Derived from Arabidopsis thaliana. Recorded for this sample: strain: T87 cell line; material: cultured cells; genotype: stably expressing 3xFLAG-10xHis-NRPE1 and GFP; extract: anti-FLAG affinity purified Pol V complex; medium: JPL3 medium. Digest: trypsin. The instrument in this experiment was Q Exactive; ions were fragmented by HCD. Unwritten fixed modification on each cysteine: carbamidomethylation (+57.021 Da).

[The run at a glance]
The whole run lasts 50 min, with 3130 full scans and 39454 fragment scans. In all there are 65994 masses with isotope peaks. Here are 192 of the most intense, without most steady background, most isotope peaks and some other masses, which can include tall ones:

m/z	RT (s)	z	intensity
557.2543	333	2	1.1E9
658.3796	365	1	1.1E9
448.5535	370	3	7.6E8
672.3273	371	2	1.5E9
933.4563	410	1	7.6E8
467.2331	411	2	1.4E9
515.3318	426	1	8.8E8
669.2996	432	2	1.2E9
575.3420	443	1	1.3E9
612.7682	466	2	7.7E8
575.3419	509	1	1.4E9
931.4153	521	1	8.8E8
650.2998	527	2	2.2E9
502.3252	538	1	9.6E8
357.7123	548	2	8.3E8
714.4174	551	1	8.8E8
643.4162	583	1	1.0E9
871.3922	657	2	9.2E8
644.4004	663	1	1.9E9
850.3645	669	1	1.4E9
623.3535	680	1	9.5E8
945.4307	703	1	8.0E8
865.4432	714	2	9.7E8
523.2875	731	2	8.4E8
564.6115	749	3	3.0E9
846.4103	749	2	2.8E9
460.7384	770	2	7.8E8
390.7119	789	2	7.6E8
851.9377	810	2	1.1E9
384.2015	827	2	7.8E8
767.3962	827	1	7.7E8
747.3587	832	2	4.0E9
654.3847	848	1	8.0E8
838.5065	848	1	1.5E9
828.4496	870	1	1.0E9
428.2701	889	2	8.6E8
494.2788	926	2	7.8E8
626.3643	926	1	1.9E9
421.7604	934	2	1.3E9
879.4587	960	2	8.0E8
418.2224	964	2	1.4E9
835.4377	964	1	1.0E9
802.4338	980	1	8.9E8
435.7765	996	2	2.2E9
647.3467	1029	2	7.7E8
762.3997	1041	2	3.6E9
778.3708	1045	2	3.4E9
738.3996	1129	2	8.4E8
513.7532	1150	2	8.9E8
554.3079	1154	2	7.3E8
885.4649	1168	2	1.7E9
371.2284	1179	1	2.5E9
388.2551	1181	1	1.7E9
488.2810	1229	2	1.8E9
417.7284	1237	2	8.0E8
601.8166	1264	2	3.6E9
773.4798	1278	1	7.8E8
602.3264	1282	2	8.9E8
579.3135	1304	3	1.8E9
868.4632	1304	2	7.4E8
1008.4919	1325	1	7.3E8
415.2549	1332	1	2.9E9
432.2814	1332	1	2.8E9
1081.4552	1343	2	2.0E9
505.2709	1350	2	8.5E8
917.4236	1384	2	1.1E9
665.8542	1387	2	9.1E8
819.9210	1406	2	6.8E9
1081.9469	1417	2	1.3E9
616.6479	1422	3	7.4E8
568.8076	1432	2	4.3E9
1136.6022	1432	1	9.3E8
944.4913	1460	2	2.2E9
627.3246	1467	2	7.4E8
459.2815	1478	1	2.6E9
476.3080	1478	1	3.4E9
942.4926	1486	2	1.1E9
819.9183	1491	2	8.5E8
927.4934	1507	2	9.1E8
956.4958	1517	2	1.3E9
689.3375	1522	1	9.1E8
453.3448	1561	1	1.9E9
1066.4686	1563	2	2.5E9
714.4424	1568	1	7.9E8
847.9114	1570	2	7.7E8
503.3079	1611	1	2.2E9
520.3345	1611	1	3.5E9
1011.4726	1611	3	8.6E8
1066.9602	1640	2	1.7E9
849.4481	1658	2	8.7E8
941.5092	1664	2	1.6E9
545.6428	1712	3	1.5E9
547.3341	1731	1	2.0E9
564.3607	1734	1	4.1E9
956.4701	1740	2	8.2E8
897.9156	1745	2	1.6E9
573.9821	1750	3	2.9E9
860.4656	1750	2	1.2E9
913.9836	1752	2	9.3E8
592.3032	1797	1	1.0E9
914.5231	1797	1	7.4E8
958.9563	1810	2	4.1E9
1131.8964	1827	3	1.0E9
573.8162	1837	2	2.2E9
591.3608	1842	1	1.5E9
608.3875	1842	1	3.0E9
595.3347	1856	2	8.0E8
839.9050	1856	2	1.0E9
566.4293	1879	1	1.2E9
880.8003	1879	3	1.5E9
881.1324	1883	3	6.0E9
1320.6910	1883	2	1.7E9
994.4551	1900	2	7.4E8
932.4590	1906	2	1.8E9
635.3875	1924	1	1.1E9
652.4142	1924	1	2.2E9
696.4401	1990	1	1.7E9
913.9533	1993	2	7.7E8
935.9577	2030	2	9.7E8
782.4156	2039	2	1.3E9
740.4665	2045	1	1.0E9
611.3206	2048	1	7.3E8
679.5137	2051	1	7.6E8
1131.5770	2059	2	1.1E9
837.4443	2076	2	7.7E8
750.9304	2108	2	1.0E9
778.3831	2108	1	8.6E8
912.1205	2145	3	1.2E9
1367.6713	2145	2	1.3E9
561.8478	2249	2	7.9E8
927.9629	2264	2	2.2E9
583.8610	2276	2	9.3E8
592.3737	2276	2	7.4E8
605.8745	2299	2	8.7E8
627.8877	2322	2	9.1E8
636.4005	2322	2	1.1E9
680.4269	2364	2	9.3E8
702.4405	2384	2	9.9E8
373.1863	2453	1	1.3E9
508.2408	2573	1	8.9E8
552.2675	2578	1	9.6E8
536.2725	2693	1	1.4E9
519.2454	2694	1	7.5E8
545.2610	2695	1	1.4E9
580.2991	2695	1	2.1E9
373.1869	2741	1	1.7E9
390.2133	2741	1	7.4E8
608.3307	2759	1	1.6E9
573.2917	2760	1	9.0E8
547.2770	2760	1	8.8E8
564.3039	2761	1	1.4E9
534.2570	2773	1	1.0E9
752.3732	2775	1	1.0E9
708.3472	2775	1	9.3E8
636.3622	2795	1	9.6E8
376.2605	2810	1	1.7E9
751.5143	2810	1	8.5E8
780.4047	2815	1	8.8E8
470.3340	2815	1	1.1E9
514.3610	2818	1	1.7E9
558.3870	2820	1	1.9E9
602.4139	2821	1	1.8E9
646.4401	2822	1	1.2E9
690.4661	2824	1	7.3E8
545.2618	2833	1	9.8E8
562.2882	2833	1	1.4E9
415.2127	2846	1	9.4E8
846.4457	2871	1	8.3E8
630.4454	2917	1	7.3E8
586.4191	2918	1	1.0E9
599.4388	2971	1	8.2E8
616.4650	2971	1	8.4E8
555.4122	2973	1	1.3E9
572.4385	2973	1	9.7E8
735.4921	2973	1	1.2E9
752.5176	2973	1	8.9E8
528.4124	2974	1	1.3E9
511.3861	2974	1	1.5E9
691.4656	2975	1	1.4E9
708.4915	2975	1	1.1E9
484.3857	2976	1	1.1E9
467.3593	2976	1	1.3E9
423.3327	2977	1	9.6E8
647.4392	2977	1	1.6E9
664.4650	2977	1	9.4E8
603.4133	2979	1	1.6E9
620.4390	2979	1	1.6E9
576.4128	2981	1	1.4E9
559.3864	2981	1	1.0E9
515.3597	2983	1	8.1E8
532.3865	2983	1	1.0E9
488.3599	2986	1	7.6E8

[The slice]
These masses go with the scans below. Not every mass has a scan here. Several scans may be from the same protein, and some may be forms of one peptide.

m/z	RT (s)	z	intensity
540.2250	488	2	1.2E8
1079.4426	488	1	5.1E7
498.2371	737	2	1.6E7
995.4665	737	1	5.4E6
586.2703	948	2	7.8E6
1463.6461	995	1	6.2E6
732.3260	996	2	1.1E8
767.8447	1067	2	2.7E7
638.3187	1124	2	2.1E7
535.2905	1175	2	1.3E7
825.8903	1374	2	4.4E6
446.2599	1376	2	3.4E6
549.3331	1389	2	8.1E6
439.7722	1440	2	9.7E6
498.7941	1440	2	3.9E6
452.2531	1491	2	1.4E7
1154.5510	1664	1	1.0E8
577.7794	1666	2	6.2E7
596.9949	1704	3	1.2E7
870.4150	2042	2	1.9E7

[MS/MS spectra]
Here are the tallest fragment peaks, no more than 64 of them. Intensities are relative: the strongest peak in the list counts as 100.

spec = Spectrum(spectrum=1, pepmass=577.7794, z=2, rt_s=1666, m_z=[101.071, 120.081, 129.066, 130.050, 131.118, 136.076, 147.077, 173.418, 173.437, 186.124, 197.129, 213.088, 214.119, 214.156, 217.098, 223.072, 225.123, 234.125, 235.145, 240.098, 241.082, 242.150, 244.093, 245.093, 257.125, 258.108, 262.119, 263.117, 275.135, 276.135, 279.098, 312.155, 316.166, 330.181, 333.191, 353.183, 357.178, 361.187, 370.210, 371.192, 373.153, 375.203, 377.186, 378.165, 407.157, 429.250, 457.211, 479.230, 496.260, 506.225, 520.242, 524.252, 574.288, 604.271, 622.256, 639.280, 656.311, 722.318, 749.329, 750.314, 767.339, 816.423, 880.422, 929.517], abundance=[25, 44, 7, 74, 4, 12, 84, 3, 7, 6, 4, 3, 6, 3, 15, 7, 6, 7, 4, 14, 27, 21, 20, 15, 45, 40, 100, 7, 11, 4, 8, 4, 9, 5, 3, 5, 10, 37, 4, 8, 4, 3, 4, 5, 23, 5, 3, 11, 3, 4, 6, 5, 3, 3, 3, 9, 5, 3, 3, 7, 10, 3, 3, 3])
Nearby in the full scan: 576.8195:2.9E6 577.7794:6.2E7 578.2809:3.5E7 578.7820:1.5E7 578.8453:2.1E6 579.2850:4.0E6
Leading candidate: FNVYDQLQQ
Estimated confidence: 0.99
Source protein: Protein RISC-INTERACTING CLEARING 3'-5' EXORIBONUCLEASE 1 (RICE1, Q9SF21)
Assignments:
147.077,y1
275.135,y2
262.119,b2
361.187,b3
524.252,b4
639.280,b5
767.339,b6
880.422,b7
129.066,y1-H2O
130.050,y1-NH3
257.125,y2-H2O
258.108,y2-NH3
370.210,y3-H2O
371.192,y3-NH3
245.093,b2-NH3
622.256,b5-NH3
749.329,b6-H2O
750.314,b6-NH3
234.125,a2
333.191,a3
496.260,a4
186.124,int NV-CO
214.119,int NV
214.156,int QL-CO
242.150,int QL
244.093,int DQ
279.098,int YD
357.178,int DQL
378.165,int VYD
407.157,int YDQ
506.225,int VYDQ
520.242,int YDQL
101.071,imm. Q
120.081,imm. F
136.076,imm. Y

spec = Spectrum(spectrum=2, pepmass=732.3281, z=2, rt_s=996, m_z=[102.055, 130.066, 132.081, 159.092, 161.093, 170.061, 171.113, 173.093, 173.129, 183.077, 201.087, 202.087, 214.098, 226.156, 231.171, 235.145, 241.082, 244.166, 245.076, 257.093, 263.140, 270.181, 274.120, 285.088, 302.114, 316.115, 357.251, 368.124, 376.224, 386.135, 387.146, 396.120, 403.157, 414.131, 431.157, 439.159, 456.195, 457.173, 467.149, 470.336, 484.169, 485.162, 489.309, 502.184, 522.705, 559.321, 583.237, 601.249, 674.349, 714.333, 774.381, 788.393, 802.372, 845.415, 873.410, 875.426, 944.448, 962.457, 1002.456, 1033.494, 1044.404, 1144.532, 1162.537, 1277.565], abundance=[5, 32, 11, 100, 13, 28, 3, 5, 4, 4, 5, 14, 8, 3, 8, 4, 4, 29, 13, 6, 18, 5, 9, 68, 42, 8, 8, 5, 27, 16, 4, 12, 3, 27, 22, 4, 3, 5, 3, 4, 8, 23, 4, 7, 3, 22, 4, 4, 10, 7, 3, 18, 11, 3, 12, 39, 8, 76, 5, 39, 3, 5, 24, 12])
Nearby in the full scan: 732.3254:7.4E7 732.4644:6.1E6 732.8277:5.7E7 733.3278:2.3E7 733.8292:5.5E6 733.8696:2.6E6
Leading candidate: WDEASSNDRLEAA
Estimated confidence: 0.99
Source protein: Protein RISC-INTERACTING CLEARING 3'-5' EXORIBONUCLEASE 1 (RICE1, Q9SF21)
Assignments:
161.093,y2
559.321,y5
674.349,y6
788.393,y7
875.426,y8
962.457,y9
1033.494,y10
1162.537,y11
1277.565,y12
302.114,b2
431.157,b3
944.448,y9-H2O
1144.532,y11-H2O
1044.404,b9-NH3
522.705,b9-NH3++
274.120,a2
173.093,int EA-CO
183.077,int EA-H2O
201.087,int EA
245.076,int DE
316.115,int DEA
102.055,imm. E
159.092,imm. W

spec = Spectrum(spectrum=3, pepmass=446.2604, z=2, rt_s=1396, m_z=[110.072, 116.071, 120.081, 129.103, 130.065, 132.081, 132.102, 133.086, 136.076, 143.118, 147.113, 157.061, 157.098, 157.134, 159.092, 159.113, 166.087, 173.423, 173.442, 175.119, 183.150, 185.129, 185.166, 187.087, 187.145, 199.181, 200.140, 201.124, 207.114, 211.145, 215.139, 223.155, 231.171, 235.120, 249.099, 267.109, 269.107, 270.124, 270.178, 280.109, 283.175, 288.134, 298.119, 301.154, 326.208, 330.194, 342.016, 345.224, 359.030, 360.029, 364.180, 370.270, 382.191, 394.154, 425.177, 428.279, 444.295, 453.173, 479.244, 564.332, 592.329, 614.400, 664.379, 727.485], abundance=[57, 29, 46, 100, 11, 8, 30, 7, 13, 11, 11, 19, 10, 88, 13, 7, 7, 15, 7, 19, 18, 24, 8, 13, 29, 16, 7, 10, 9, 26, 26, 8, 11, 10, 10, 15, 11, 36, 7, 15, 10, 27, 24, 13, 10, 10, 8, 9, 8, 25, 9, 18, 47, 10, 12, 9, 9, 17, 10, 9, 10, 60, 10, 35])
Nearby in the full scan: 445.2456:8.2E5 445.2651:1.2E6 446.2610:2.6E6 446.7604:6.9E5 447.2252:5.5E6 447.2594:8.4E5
Leading candidate: no confident match

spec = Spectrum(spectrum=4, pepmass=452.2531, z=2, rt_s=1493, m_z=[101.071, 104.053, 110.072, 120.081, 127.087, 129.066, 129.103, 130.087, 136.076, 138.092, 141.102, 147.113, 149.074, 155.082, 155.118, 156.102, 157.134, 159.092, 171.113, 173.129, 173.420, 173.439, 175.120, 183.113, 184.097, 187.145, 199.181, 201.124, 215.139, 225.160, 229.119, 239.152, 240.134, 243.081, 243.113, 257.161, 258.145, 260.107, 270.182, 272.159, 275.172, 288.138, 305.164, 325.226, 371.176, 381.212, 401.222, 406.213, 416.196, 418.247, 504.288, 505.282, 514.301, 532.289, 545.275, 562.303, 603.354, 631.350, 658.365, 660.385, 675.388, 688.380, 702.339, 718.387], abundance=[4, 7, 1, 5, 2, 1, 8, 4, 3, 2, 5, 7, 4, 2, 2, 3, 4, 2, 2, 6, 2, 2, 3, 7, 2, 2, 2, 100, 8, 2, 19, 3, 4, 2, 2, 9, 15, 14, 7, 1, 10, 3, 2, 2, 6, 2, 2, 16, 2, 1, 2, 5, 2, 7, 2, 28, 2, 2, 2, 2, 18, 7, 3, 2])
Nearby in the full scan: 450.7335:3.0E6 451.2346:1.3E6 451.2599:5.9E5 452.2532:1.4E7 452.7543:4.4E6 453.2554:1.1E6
Leading candidate: DLLGVMQK
Estimated confidence: 0.99
Source protein: Aspartate carbamoyltransferase, chloroplastic (PYRB, P49077)
Assignments:
147.113,y1
275.172,y2
406.213,y3
505.282,y4
562.303,y5
675.388,y6
229.119,b2
129.103,y1-H2O
130.087,y1-NH3
257.161,y2-H2O
258.145,y2-NH3
545.275,y5-NH3
658.365,y6-NH3
381.212,b4-H2O
201.124,a2
171.113,int LG
260.107,int MQ
270.182,int LGV
288.138,int GVM
401.222,int LGVM
416.196,int GVMQ
101.071,imm. Q
104.053,imm. M

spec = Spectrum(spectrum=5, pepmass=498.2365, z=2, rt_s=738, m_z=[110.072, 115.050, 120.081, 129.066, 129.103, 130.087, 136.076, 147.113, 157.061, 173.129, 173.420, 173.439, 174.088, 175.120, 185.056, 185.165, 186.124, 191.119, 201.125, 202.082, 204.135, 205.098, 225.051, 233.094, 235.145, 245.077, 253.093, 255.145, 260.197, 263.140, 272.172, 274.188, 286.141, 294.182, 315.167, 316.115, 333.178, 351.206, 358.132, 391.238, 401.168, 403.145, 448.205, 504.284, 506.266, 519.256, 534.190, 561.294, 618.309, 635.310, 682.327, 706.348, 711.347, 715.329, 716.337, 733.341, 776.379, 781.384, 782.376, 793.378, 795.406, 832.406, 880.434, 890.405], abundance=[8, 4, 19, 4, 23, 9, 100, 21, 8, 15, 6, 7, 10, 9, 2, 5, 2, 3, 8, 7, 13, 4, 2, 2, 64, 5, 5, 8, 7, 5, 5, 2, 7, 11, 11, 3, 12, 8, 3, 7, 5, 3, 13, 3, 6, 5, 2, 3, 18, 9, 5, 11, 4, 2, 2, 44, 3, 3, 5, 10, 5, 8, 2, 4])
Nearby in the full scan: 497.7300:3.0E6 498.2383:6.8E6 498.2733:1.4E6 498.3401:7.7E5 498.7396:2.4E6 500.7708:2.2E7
Leading candidate: YVDGLDEGK
Estimated confidence: 0.90
Source protein: Indole-3-acetic acid-amido synthetase GH3.17 (GH3.17, Q9FZ87)
Assignments:
147.113,y1
204.135,y2
333.178,y3
448.205,y4
561.294,y5
618.309,y6
733.341,y7
832.406,y8
263.140,b2
129.103,y1-H2O
130.087,y1-NH3
186.124,y2-H2O
315.167,y3-H2O
715.329,y7-H2O
235.145,a2
245.077,int DE
286.141,int DGL
401.168,int DGLD
136.076,imm. Y

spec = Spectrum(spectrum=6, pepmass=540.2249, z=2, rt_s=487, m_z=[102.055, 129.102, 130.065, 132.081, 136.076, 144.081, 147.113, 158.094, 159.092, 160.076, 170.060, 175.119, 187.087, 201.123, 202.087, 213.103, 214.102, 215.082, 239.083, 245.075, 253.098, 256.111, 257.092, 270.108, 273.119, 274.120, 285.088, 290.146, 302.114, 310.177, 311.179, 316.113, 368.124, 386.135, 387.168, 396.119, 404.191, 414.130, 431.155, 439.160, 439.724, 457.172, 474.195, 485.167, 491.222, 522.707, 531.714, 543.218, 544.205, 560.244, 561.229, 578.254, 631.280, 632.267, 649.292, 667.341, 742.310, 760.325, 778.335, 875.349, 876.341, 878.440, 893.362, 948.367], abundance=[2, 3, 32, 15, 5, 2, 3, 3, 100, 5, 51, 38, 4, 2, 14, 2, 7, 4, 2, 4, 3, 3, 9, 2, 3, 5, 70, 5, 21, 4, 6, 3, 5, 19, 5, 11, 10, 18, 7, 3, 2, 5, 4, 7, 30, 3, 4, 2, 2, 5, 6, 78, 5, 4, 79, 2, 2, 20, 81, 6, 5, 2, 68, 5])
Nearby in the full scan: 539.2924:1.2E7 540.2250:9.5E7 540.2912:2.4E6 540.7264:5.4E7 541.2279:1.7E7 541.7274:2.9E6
Compared with scan 2, this peptide measures about 384.21 Da lighter. Recurring here: that scan's b2 and b3. Shifted by that mass: scan 2's y5 to 175.119 (y1 here), y6 to 290.146 (y2 here), y7 to 404.191 (y3 here), y8 to 491.222 (y4 here), y9 to 578.254 (y5 here).
Leading candidate: WDEASSNDR
Estimated confidence: 0.99
Source protein: Protein RISC-INTERACTING CLEARING 3'-5' EXORIBONUCLEASE 1 (RICE1, Q9SF21)
Assignments:
175.119,y1
290.146,y2
404.191,y3
491.222,y4
578.254,y5
649.292,y6
778.335,y7
893.362,y8
302.114,b2
431.155,b3
158.094,y1-NH3
273.119,y2-NH3
474.195,y4-NH3
560.244,y5-H2O
561.229,y5-NH3
631.280,y6-H2O
632.267,y6-NH3
760.325,y7-H2O
875.349,y8-H2O
876.341,y8-NH3
274.120,a2
531.714,precursor-NH3++
316.113,int DEA
102.055,imm. E
159.092,imm. W

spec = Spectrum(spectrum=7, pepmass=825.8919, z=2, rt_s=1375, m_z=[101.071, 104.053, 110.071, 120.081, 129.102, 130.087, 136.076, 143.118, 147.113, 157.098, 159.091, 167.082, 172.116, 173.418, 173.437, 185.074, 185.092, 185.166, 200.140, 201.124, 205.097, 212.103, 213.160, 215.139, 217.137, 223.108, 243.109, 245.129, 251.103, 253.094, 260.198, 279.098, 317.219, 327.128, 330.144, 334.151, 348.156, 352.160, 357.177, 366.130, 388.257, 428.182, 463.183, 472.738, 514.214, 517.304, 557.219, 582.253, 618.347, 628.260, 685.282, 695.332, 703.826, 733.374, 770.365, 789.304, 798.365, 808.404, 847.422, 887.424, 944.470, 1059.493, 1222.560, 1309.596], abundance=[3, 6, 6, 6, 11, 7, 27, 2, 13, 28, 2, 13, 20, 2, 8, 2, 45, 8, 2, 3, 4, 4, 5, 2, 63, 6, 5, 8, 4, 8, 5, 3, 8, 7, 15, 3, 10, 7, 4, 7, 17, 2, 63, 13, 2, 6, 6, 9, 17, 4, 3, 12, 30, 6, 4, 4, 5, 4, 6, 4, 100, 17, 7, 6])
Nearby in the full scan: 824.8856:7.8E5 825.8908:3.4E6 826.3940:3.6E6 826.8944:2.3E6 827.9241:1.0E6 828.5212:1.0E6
Leading candidate: MIPSYDPNDTEAGLK
Estimated confidence: 0.99
Source protein: Indole-3-acetic acid-amido synthetase GH3.17 (GH3.17, Q9FZ87)
Assignments:
147.113,y1
260.198,y2
317.219,y3
388.257,y4
517.304,y5
618.347,y6
733.374,y7
847.422,y8
944.470,y9
472.738,y9++
1059.493,y10
1222.560,y11
1309.596,y12
703.826,y13++
129.102,y1-H2O
130.087,y1-NH3
217.137,a2
157.098,int PS-CO
167.082,int PS-H2O
185.092,int PS
212.103,int PN
223.108,int SY-CO
251.103,int SY
279.098,int YD
327.128,int DPN
330.144,int PSY-H2O
348.156,int PSY
366.130,int SYD
428.182,int PNDT
463.183,int PSYD
557.219,int PNDTE
628.260,int PNDTEA
104.053,imm. M
136.076,imm. Y

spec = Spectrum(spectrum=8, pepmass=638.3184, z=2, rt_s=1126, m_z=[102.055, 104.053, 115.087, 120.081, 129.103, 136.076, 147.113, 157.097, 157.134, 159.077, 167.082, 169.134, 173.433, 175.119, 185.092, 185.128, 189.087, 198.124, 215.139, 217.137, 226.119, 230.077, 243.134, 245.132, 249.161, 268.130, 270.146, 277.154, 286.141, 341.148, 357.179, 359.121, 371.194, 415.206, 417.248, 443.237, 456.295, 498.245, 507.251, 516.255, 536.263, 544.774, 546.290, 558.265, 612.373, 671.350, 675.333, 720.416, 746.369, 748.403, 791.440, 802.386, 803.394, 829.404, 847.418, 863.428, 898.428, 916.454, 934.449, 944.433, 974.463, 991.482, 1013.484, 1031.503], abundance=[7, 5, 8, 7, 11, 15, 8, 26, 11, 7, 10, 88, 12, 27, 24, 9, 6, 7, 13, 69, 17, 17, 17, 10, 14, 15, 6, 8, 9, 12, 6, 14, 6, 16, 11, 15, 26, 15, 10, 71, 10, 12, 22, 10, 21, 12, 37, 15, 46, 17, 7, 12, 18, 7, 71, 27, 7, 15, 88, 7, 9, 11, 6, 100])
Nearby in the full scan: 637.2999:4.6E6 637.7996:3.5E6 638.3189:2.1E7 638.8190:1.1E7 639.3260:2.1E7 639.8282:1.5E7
Leading candidate: LMPSTAEELER
Estimated confidence: 0.99
Source protein: Indole-3-acetic acid-amido synthetase GH3.17 (GH3.17, Q9FZ87)
Assignments:
175.119,y1
417.248,y3
546.290,y4
675.333,y5
746.369,y6
847.418,y7
934.449,y8
1031.503,y9
516.255,y9++
245.132,b2
829.404,y7-H2O
415.206,y7-H2O++
1013.484,y9-H2O
507.251,y9-H2O++
217.137,a2
157.097,int PS-CO
167.082,int PS-H2O
185.092,int PS
189.087,int ST
215.139,int EL-CO
243.134,int EL
268.130,int PST-H2O
286.141,int PST
357.179,int PSTA
102.055,imm. E
104.053,imm. M

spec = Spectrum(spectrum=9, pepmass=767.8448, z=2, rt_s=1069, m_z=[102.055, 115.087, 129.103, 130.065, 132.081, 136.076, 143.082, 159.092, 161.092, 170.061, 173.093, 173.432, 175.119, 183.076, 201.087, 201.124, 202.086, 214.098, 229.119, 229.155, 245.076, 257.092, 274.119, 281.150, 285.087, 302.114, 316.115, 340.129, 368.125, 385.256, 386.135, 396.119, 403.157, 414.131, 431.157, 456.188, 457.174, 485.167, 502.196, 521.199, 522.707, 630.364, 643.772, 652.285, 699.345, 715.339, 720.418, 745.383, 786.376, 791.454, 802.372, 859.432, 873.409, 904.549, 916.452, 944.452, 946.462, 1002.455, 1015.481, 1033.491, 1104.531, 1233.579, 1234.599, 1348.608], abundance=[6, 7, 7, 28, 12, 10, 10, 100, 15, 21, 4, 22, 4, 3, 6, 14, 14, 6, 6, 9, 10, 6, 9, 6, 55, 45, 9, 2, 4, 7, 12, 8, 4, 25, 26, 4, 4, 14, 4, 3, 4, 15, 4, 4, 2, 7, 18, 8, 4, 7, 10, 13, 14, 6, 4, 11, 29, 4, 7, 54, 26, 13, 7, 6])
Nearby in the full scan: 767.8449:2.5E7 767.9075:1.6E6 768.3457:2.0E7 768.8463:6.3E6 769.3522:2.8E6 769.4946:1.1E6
Relative to scan 2, this peptide measures about 71.03 Da heavier. The peaks in common include that scan's b2, b3 and y2. Moved by the same mass: scan 2's y5 to 630.364 (y6 here), y6 to 745.383 (y7 here), y7 to 859.432 (y8 here), y8 to 946.462 (y9 here), y9 to 1033.491 (y10 here).
Leading candidate: WDEASSNDRLEAAA
Estimated confidence: 0.99
Source protein: Protein RISC-INTERACTING CLEARING 3'-5' EXORIBONUCLEASE 1 (RICE1, Q9SF21)
Assignments:
161.092,y2
630.364,y6
745.383,y7
859.432,y8
946.462,y9
1033.491,y10
1104.531,y11
1233.579,y12
1348.608,y13
302.114,b2
431.157,b3
502.196,b4
652.285,b11++
143.082,y2-H2O
1015.481,y10-H2O
522.707,b9-NH3++
643.772,b11-NH3++
274.119,a2
403.157,a3
173.093,int EA-CO
183.076,int EA-H2O
201.087,int EA
245.076,int DE
316.115,int DEA
102.055,imm. E
159.092,imm. W

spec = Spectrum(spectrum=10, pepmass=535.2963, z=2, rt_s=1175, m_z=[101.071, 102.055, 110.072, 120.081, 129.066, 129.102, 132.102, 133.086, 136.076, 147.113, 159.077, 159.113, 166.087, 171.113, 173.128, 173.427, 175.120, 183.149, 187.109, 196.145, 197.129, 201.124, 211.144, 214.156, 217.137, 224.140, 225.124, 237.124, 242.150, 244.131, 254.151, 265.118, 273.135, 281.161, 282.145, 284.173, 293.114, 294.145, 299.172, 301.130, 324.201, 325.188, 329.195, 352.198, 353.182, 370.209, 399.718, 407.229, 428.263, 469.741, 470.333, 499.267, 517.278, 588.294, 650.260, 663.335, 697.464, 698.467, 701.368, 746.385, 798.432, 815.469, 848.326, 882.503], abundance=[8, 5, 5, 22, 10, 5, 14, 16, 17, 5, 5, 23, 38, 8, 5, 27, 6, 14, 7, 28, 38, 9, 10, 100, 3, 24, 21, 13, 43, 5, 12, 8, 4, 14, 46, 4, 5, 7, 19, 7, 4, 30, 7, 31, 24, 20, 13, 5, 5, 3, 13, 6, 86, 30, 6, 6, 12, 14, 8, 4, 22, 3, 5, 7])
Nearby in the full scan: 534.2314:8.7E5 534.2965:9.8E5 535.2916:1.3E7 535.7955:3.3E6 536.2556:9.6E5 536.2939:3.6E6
Leading candidate: IGTPICVPGR
Estimated confidence: 0.90
Source protein: Eukaryotic translation initiation factor 5B (AT9943_LOCUS5686, A0A7G2E3E1)
Assignments:
175.120,y1
329.195,y3
428.263,y4
588.294,y5
798.432,y7
399.718,y7++
171.113,b2
254.151,b3-H2O

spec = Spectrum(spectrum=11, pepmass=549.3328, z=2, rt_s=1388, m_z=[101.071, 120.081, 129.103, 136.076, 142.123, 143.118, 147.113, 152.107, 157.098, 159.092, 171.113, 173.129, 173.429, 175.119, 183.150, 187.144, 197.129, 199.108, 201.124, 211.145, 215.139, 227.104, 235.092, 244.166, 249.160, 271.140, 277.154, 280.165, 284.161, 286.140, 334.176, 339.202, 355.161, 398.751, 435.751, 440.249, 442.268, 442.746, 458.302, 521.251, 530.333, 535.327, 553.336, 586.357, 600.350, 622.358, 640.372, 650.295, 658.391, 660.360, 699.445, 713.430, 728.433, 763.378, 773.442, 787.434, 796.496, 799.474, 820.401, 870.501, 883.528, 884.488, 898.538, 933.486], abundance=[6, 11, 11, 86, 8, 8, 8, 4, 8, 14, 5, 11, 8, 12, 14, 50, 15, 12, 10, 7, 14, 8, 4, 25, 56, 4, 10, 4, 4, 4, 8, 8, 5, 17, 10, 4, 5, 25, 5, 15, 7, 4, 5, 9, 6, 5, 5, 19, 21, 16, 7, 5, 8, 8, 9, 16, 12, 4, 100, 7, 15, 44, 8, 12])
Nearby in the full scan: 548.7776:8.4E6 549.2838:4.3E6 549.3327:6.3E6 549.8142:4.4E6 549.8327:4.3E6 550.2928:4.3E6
Leading candidate: LTSPLQTLPK
Estimated confidence: 0.99
Source protein: Replication factor C subunit 1 (RFC1, Q9C587)
Assignments:
147.113,y1
244.166,y2
458.302,y4
586.357,y5
699.445,y6
796.496,y7
398.751,y7++
883.528,y8
442.268,y8++
215.139,b2
640.372,b6
129.103,y1-H2O
197.129,b2-H2O
284.161,b3-H2O
622.358,b6-H2O
187.144,a2
286.140,int TSP
339.202,int PLQ
440.249,int PLQT
553.336,int PLQTL
101.071,imm. Q

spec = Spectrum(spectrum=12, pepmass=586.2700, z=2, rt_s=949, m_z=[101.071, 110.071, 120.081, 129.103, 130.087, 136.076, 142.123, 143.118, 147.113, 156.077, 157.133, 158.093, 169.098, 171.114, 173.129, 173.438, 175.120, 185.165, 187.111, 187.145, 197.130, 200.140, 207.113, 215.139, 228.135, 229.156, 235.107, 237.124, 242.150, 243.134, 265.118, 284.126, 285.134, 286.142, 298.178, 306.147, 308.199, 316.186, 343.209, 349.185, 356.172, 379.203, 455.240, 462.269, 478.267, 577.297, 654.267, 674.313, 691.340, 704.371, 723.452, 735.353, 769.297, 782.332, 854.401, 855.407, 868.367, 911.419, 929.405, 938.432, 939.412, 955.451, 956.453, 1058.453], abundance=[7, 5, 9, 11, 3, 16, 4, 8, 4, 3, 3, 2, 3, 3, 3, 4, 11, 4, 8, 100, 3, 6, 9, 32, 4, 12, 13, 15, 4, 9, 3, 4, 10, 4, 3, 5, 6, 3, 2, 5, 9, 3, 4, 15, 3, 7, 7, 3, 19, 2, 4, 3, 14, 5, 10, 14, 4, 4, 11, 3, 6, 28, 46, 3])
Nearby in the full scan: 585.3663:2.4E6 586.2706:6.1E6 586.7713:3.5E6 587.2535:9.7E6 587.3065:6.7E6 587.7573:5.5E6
Leading candidate: IEFSNSDMTK
Estimated confidence: 0.90
Source protein: Triphosphate tunnel metalloenzyme 3 (TTM3, Q9SIY3)
Assignments:
147.113,y1
379.203,y3
782.332,y7
929.405,y8
1058.453,y9
243.134,b2
129.103,y1-H2O
130.087,y1-NH3
215.139,a2
120.081,imm. F
Probable second peptide in the scan: TITYNDLSSR, 2+, precursor 585.30. Ions: y1 175.120, b3 316.186, y3 349.185, y4 462.269, y5 577.297, y6 691.340, y7 854.401, y8 955.451

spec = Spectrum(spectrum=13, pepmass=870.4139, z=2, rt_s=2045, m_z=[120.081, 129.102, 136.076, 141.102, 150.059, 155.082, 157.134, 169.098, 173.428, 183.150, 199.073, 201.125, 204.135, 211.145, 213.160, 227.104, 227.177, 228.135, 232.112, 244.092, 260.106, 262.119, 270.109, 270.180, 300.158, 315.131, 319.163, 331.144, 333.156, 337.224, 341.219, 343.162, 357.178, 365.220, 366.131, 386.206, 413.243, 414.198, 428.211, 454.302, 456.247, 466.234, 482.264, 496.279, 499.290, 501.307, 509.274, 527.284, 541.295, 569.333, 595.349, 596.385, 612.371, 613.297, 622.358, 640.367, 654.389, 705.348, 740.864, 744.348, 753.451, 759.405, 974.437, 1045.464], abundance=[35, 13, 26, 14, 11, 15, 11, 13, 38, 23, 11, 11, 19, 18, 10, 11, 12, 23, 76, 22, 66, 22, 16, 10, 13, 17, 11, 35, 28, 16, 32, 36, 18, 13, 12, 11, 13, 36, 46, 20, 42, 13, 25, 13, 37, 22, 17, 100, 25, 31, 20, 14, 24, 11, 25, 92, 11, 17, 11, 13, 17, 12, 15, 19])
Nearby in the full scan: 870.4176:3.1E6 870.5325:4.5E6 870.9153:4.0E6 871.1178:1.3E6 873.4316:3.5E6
Leading candidate: CVAPGPIATEMFFDGK
Estimated confidence: 0.99
Source protein: NADPH-dependent aldehyde reductase-like protein, chloroplastic (At3g03980, Q9SQR4)
Assignments:
204.135,y2
319.163,y3
466.234,y4
613.297,y5
744.348,y6
974.437,y8
1045.464,y9
705.348,y13++
740.864,y14++
260.106,b2
331.144,b3
129.102,y1-H2O
232.112,a2
365.220,int PGPI
120.081,imm. F

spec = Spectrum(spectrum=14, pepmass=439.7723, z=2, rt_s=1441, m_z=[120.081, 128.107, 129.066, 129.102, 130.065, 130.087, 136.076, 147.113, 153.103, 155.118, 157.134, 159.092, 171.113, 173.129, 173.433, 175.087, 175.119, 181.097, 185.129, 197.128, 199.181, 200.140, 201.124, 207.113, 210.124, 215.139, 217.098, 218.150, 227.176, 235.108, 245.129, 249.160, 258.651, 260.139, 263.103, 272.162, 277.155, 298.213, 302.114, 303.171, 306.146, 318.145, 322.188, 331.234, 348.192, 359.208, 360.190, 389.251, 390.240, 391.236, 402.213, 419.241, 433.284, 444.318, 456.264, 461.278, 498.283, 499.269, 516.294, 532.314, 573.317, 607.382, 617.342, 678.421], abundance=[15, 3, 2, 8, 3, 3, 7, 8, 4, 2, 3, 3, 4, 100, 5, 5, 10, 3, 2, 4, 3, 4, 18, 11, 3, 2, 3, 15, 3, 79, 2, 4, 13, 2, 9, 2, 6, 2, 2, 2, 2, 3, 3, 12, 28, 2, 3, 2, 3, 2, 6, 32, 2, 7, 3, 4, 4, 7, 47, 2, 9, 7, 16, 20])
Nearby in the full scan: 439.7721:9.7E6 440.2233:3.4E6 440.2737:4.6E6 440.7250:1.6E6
Leading candidate: SLAYLLAK
Estimated confidence: 0.98
Source protein: Aspartate carbamoyltransferase, chloroplastic (PYRB, P49077)
Assignments:
147.113,y1
218.150,y2
331.234,y3
444.318,y4
607.382,y5
678.421,y6
201.124,b2
272.162,b3
129.102,y1-H2O
130.087,y1-NH3
200.140,y2-H2O
173.129,a2
298.213,int LLA
348.192,int LAY
390.240,int YLL
461.278,int LAYL
136.076,imm. Y

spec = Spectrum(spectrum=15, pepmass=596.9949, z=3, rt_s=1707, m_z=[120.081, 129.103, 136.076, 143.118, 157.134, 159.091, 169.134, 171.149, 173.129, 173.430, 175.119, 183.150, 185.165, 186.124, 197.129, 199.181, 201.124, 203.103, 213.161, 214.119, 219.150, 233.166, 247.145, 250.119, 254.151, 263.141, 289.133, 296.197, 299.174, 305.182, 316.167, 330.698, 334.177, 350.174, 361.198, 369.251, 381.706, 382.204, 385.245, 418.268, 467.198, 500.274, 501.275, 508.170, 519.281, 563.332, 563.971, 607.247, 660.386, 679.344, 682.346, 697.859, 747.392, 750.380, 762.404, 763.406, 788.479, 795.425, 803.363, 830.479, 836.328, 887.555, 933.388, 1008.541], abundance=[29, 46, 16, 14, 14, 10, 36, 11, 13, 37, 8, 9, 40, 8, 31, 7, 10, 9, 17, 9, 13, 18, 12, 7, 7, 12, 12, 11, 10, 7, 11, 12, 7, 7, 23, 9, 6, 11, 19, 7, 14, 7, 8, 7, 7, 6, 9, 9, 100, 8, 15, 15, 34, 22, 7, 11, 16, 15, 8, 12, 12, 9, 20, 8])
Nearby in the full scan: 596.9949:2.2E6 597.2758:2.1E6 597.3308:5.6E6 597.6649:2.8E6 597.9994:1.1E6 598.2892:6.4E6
Leading candidate: VPVVNYDDVKPFIQR
Estimated confidence: 0.99
Source protein: Indole-3-acetic acid-amido synthetase GH3.17 (GH3.17, Q9FZ87)
Assignments:
175.119,y1
563.332,y4
660.386,y5
330.698,y5++
788.479,y6
887.555,y7
697.859,y11++
747.392,y12++
563.971,y14+++
197.129,b2
296.197,b3
169.134,a2
508.170,int NYDD
120.081,imm. F
136.076,imm. Y

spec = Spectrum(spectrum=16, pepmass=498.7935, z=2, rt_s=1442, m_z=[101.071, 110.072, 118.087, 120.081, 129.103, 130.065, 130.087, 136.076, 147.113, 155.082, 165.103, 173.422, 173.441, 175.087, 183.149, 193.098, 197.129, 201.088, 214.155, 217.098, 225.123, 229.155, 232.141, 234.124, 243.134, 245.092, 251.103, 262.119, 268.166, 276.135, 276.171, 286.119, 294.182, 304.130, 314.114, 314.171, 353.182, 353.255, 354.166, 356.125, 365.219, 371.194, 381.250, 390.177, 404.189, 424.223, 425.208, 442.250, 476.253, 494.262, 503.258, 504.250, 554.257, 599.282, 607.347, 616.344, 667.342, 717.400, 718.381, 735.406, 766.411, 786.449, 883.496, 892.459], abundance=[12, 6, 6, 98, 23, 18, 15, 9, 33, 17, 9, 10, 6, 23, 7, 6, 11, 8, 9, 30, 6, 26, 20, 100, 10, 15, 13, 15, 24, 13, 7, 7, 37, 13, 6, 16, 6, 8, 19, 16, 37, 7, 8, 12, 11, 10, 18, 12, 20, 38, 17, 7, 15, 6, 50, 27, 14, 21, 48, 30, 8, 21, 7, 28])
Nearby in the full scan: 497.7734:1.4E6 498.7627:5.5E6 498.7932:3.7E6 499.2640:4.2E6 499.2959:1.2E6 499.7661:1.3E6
Leading candidate: LPGILVGDGR
Estimated confidence: 0.90
Source protein: Bifunctional dethiobiotin synthetase/7,8-diamino-pelargonic acid aminotransferase, mitochondrial (BIO3-BIO1, B0F481)
Assignments:
232.141,y2
404.189,y4
503.258,y5
616.344,y6
365.219,y7++
786.449,y8
883.496,y9
442.250,y9++
268.166,b3
381.250,b4
183.149,a2
353.255,a4
Probable second peptide in the scan: NFQIEAFK, 2+, precursor 498.76. Ions: y1 147.113, b2 262.119, y2 294.182, b3 390.177, y4 494.262, y5 607.347, y6 735.406

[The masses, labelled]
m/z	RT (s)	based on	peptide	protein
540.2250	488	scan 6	WDEASSNDR	RICE1
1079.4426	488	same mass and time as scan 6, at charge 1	WDEASSNDR	RICE1
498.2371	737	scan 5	YVDGLDEGK	GH3.17
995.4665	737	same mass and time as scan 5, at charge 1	YVDGLDEGK	GH3.17
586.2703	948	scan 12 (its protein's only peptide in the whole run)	IEFSNSDMTK	TTM3 (rests on one peptide)
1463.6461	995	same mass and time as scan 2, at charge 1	WDEASSNDRLEAA	RICE1
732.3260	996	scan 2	WDEASSNDRLEAA	RICE1
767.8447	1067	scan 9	WDEASSNDRLEAAA	RICE1
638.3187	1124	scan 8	LMPSTAEELER	GH3.17
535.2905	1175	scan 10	IGTPICVPGR	Eukaryotic translation initiation factor 5B (A0A7G2E3E1)
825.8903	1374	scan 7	MIPSYDPNDTEAGLK	GH3.17
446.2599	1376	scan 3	unknown	-
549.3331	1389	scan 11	LTSPLQTLPK	RFC1
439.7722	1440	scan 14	SLAYLLAK	PYRB
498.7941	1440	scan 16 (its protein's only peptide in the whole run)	LPGILVGDGR	BIO3-BIO1 (rests on one peptide)
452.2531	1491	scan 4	DLLGVMQK	PYRB
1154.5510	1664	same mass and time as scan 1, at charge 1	FNVYDQLQQ	RICE1
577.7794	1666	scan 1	FNVYDQLQQ	RICE1
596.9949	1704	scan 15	VPVVNYDDVKPFIQR	GH3.17
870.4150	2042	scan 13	CVAPGPIATEMFFDGK	At3g03980

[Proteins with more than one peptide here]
- Scans 1, 2, 6 and 9: 4 peptides of Protein RISC-INTERACTING CLEARING 3'-5' EXORIBONUCLEASE 1 (RICE1, Q9SF21). These scans cover residues 172-185 and 192-200 of its 200 residues.
- Scans 4 and 14: 2 peptides of Aspartate carbamoyltransferase, chloroplastic (PYRB, P49077). These scans cover residues 252-259 and 335-342 of its 390 residues.
- Scans 5, 7, 8 and 15: 4 peptides of Indole-3-acetic acid-amido synthetase GH3.17 (GH3.17, Q9FZ87). These scans cover residues 1-15, 64-78, 109-119 and 134-142 of its 609 residues.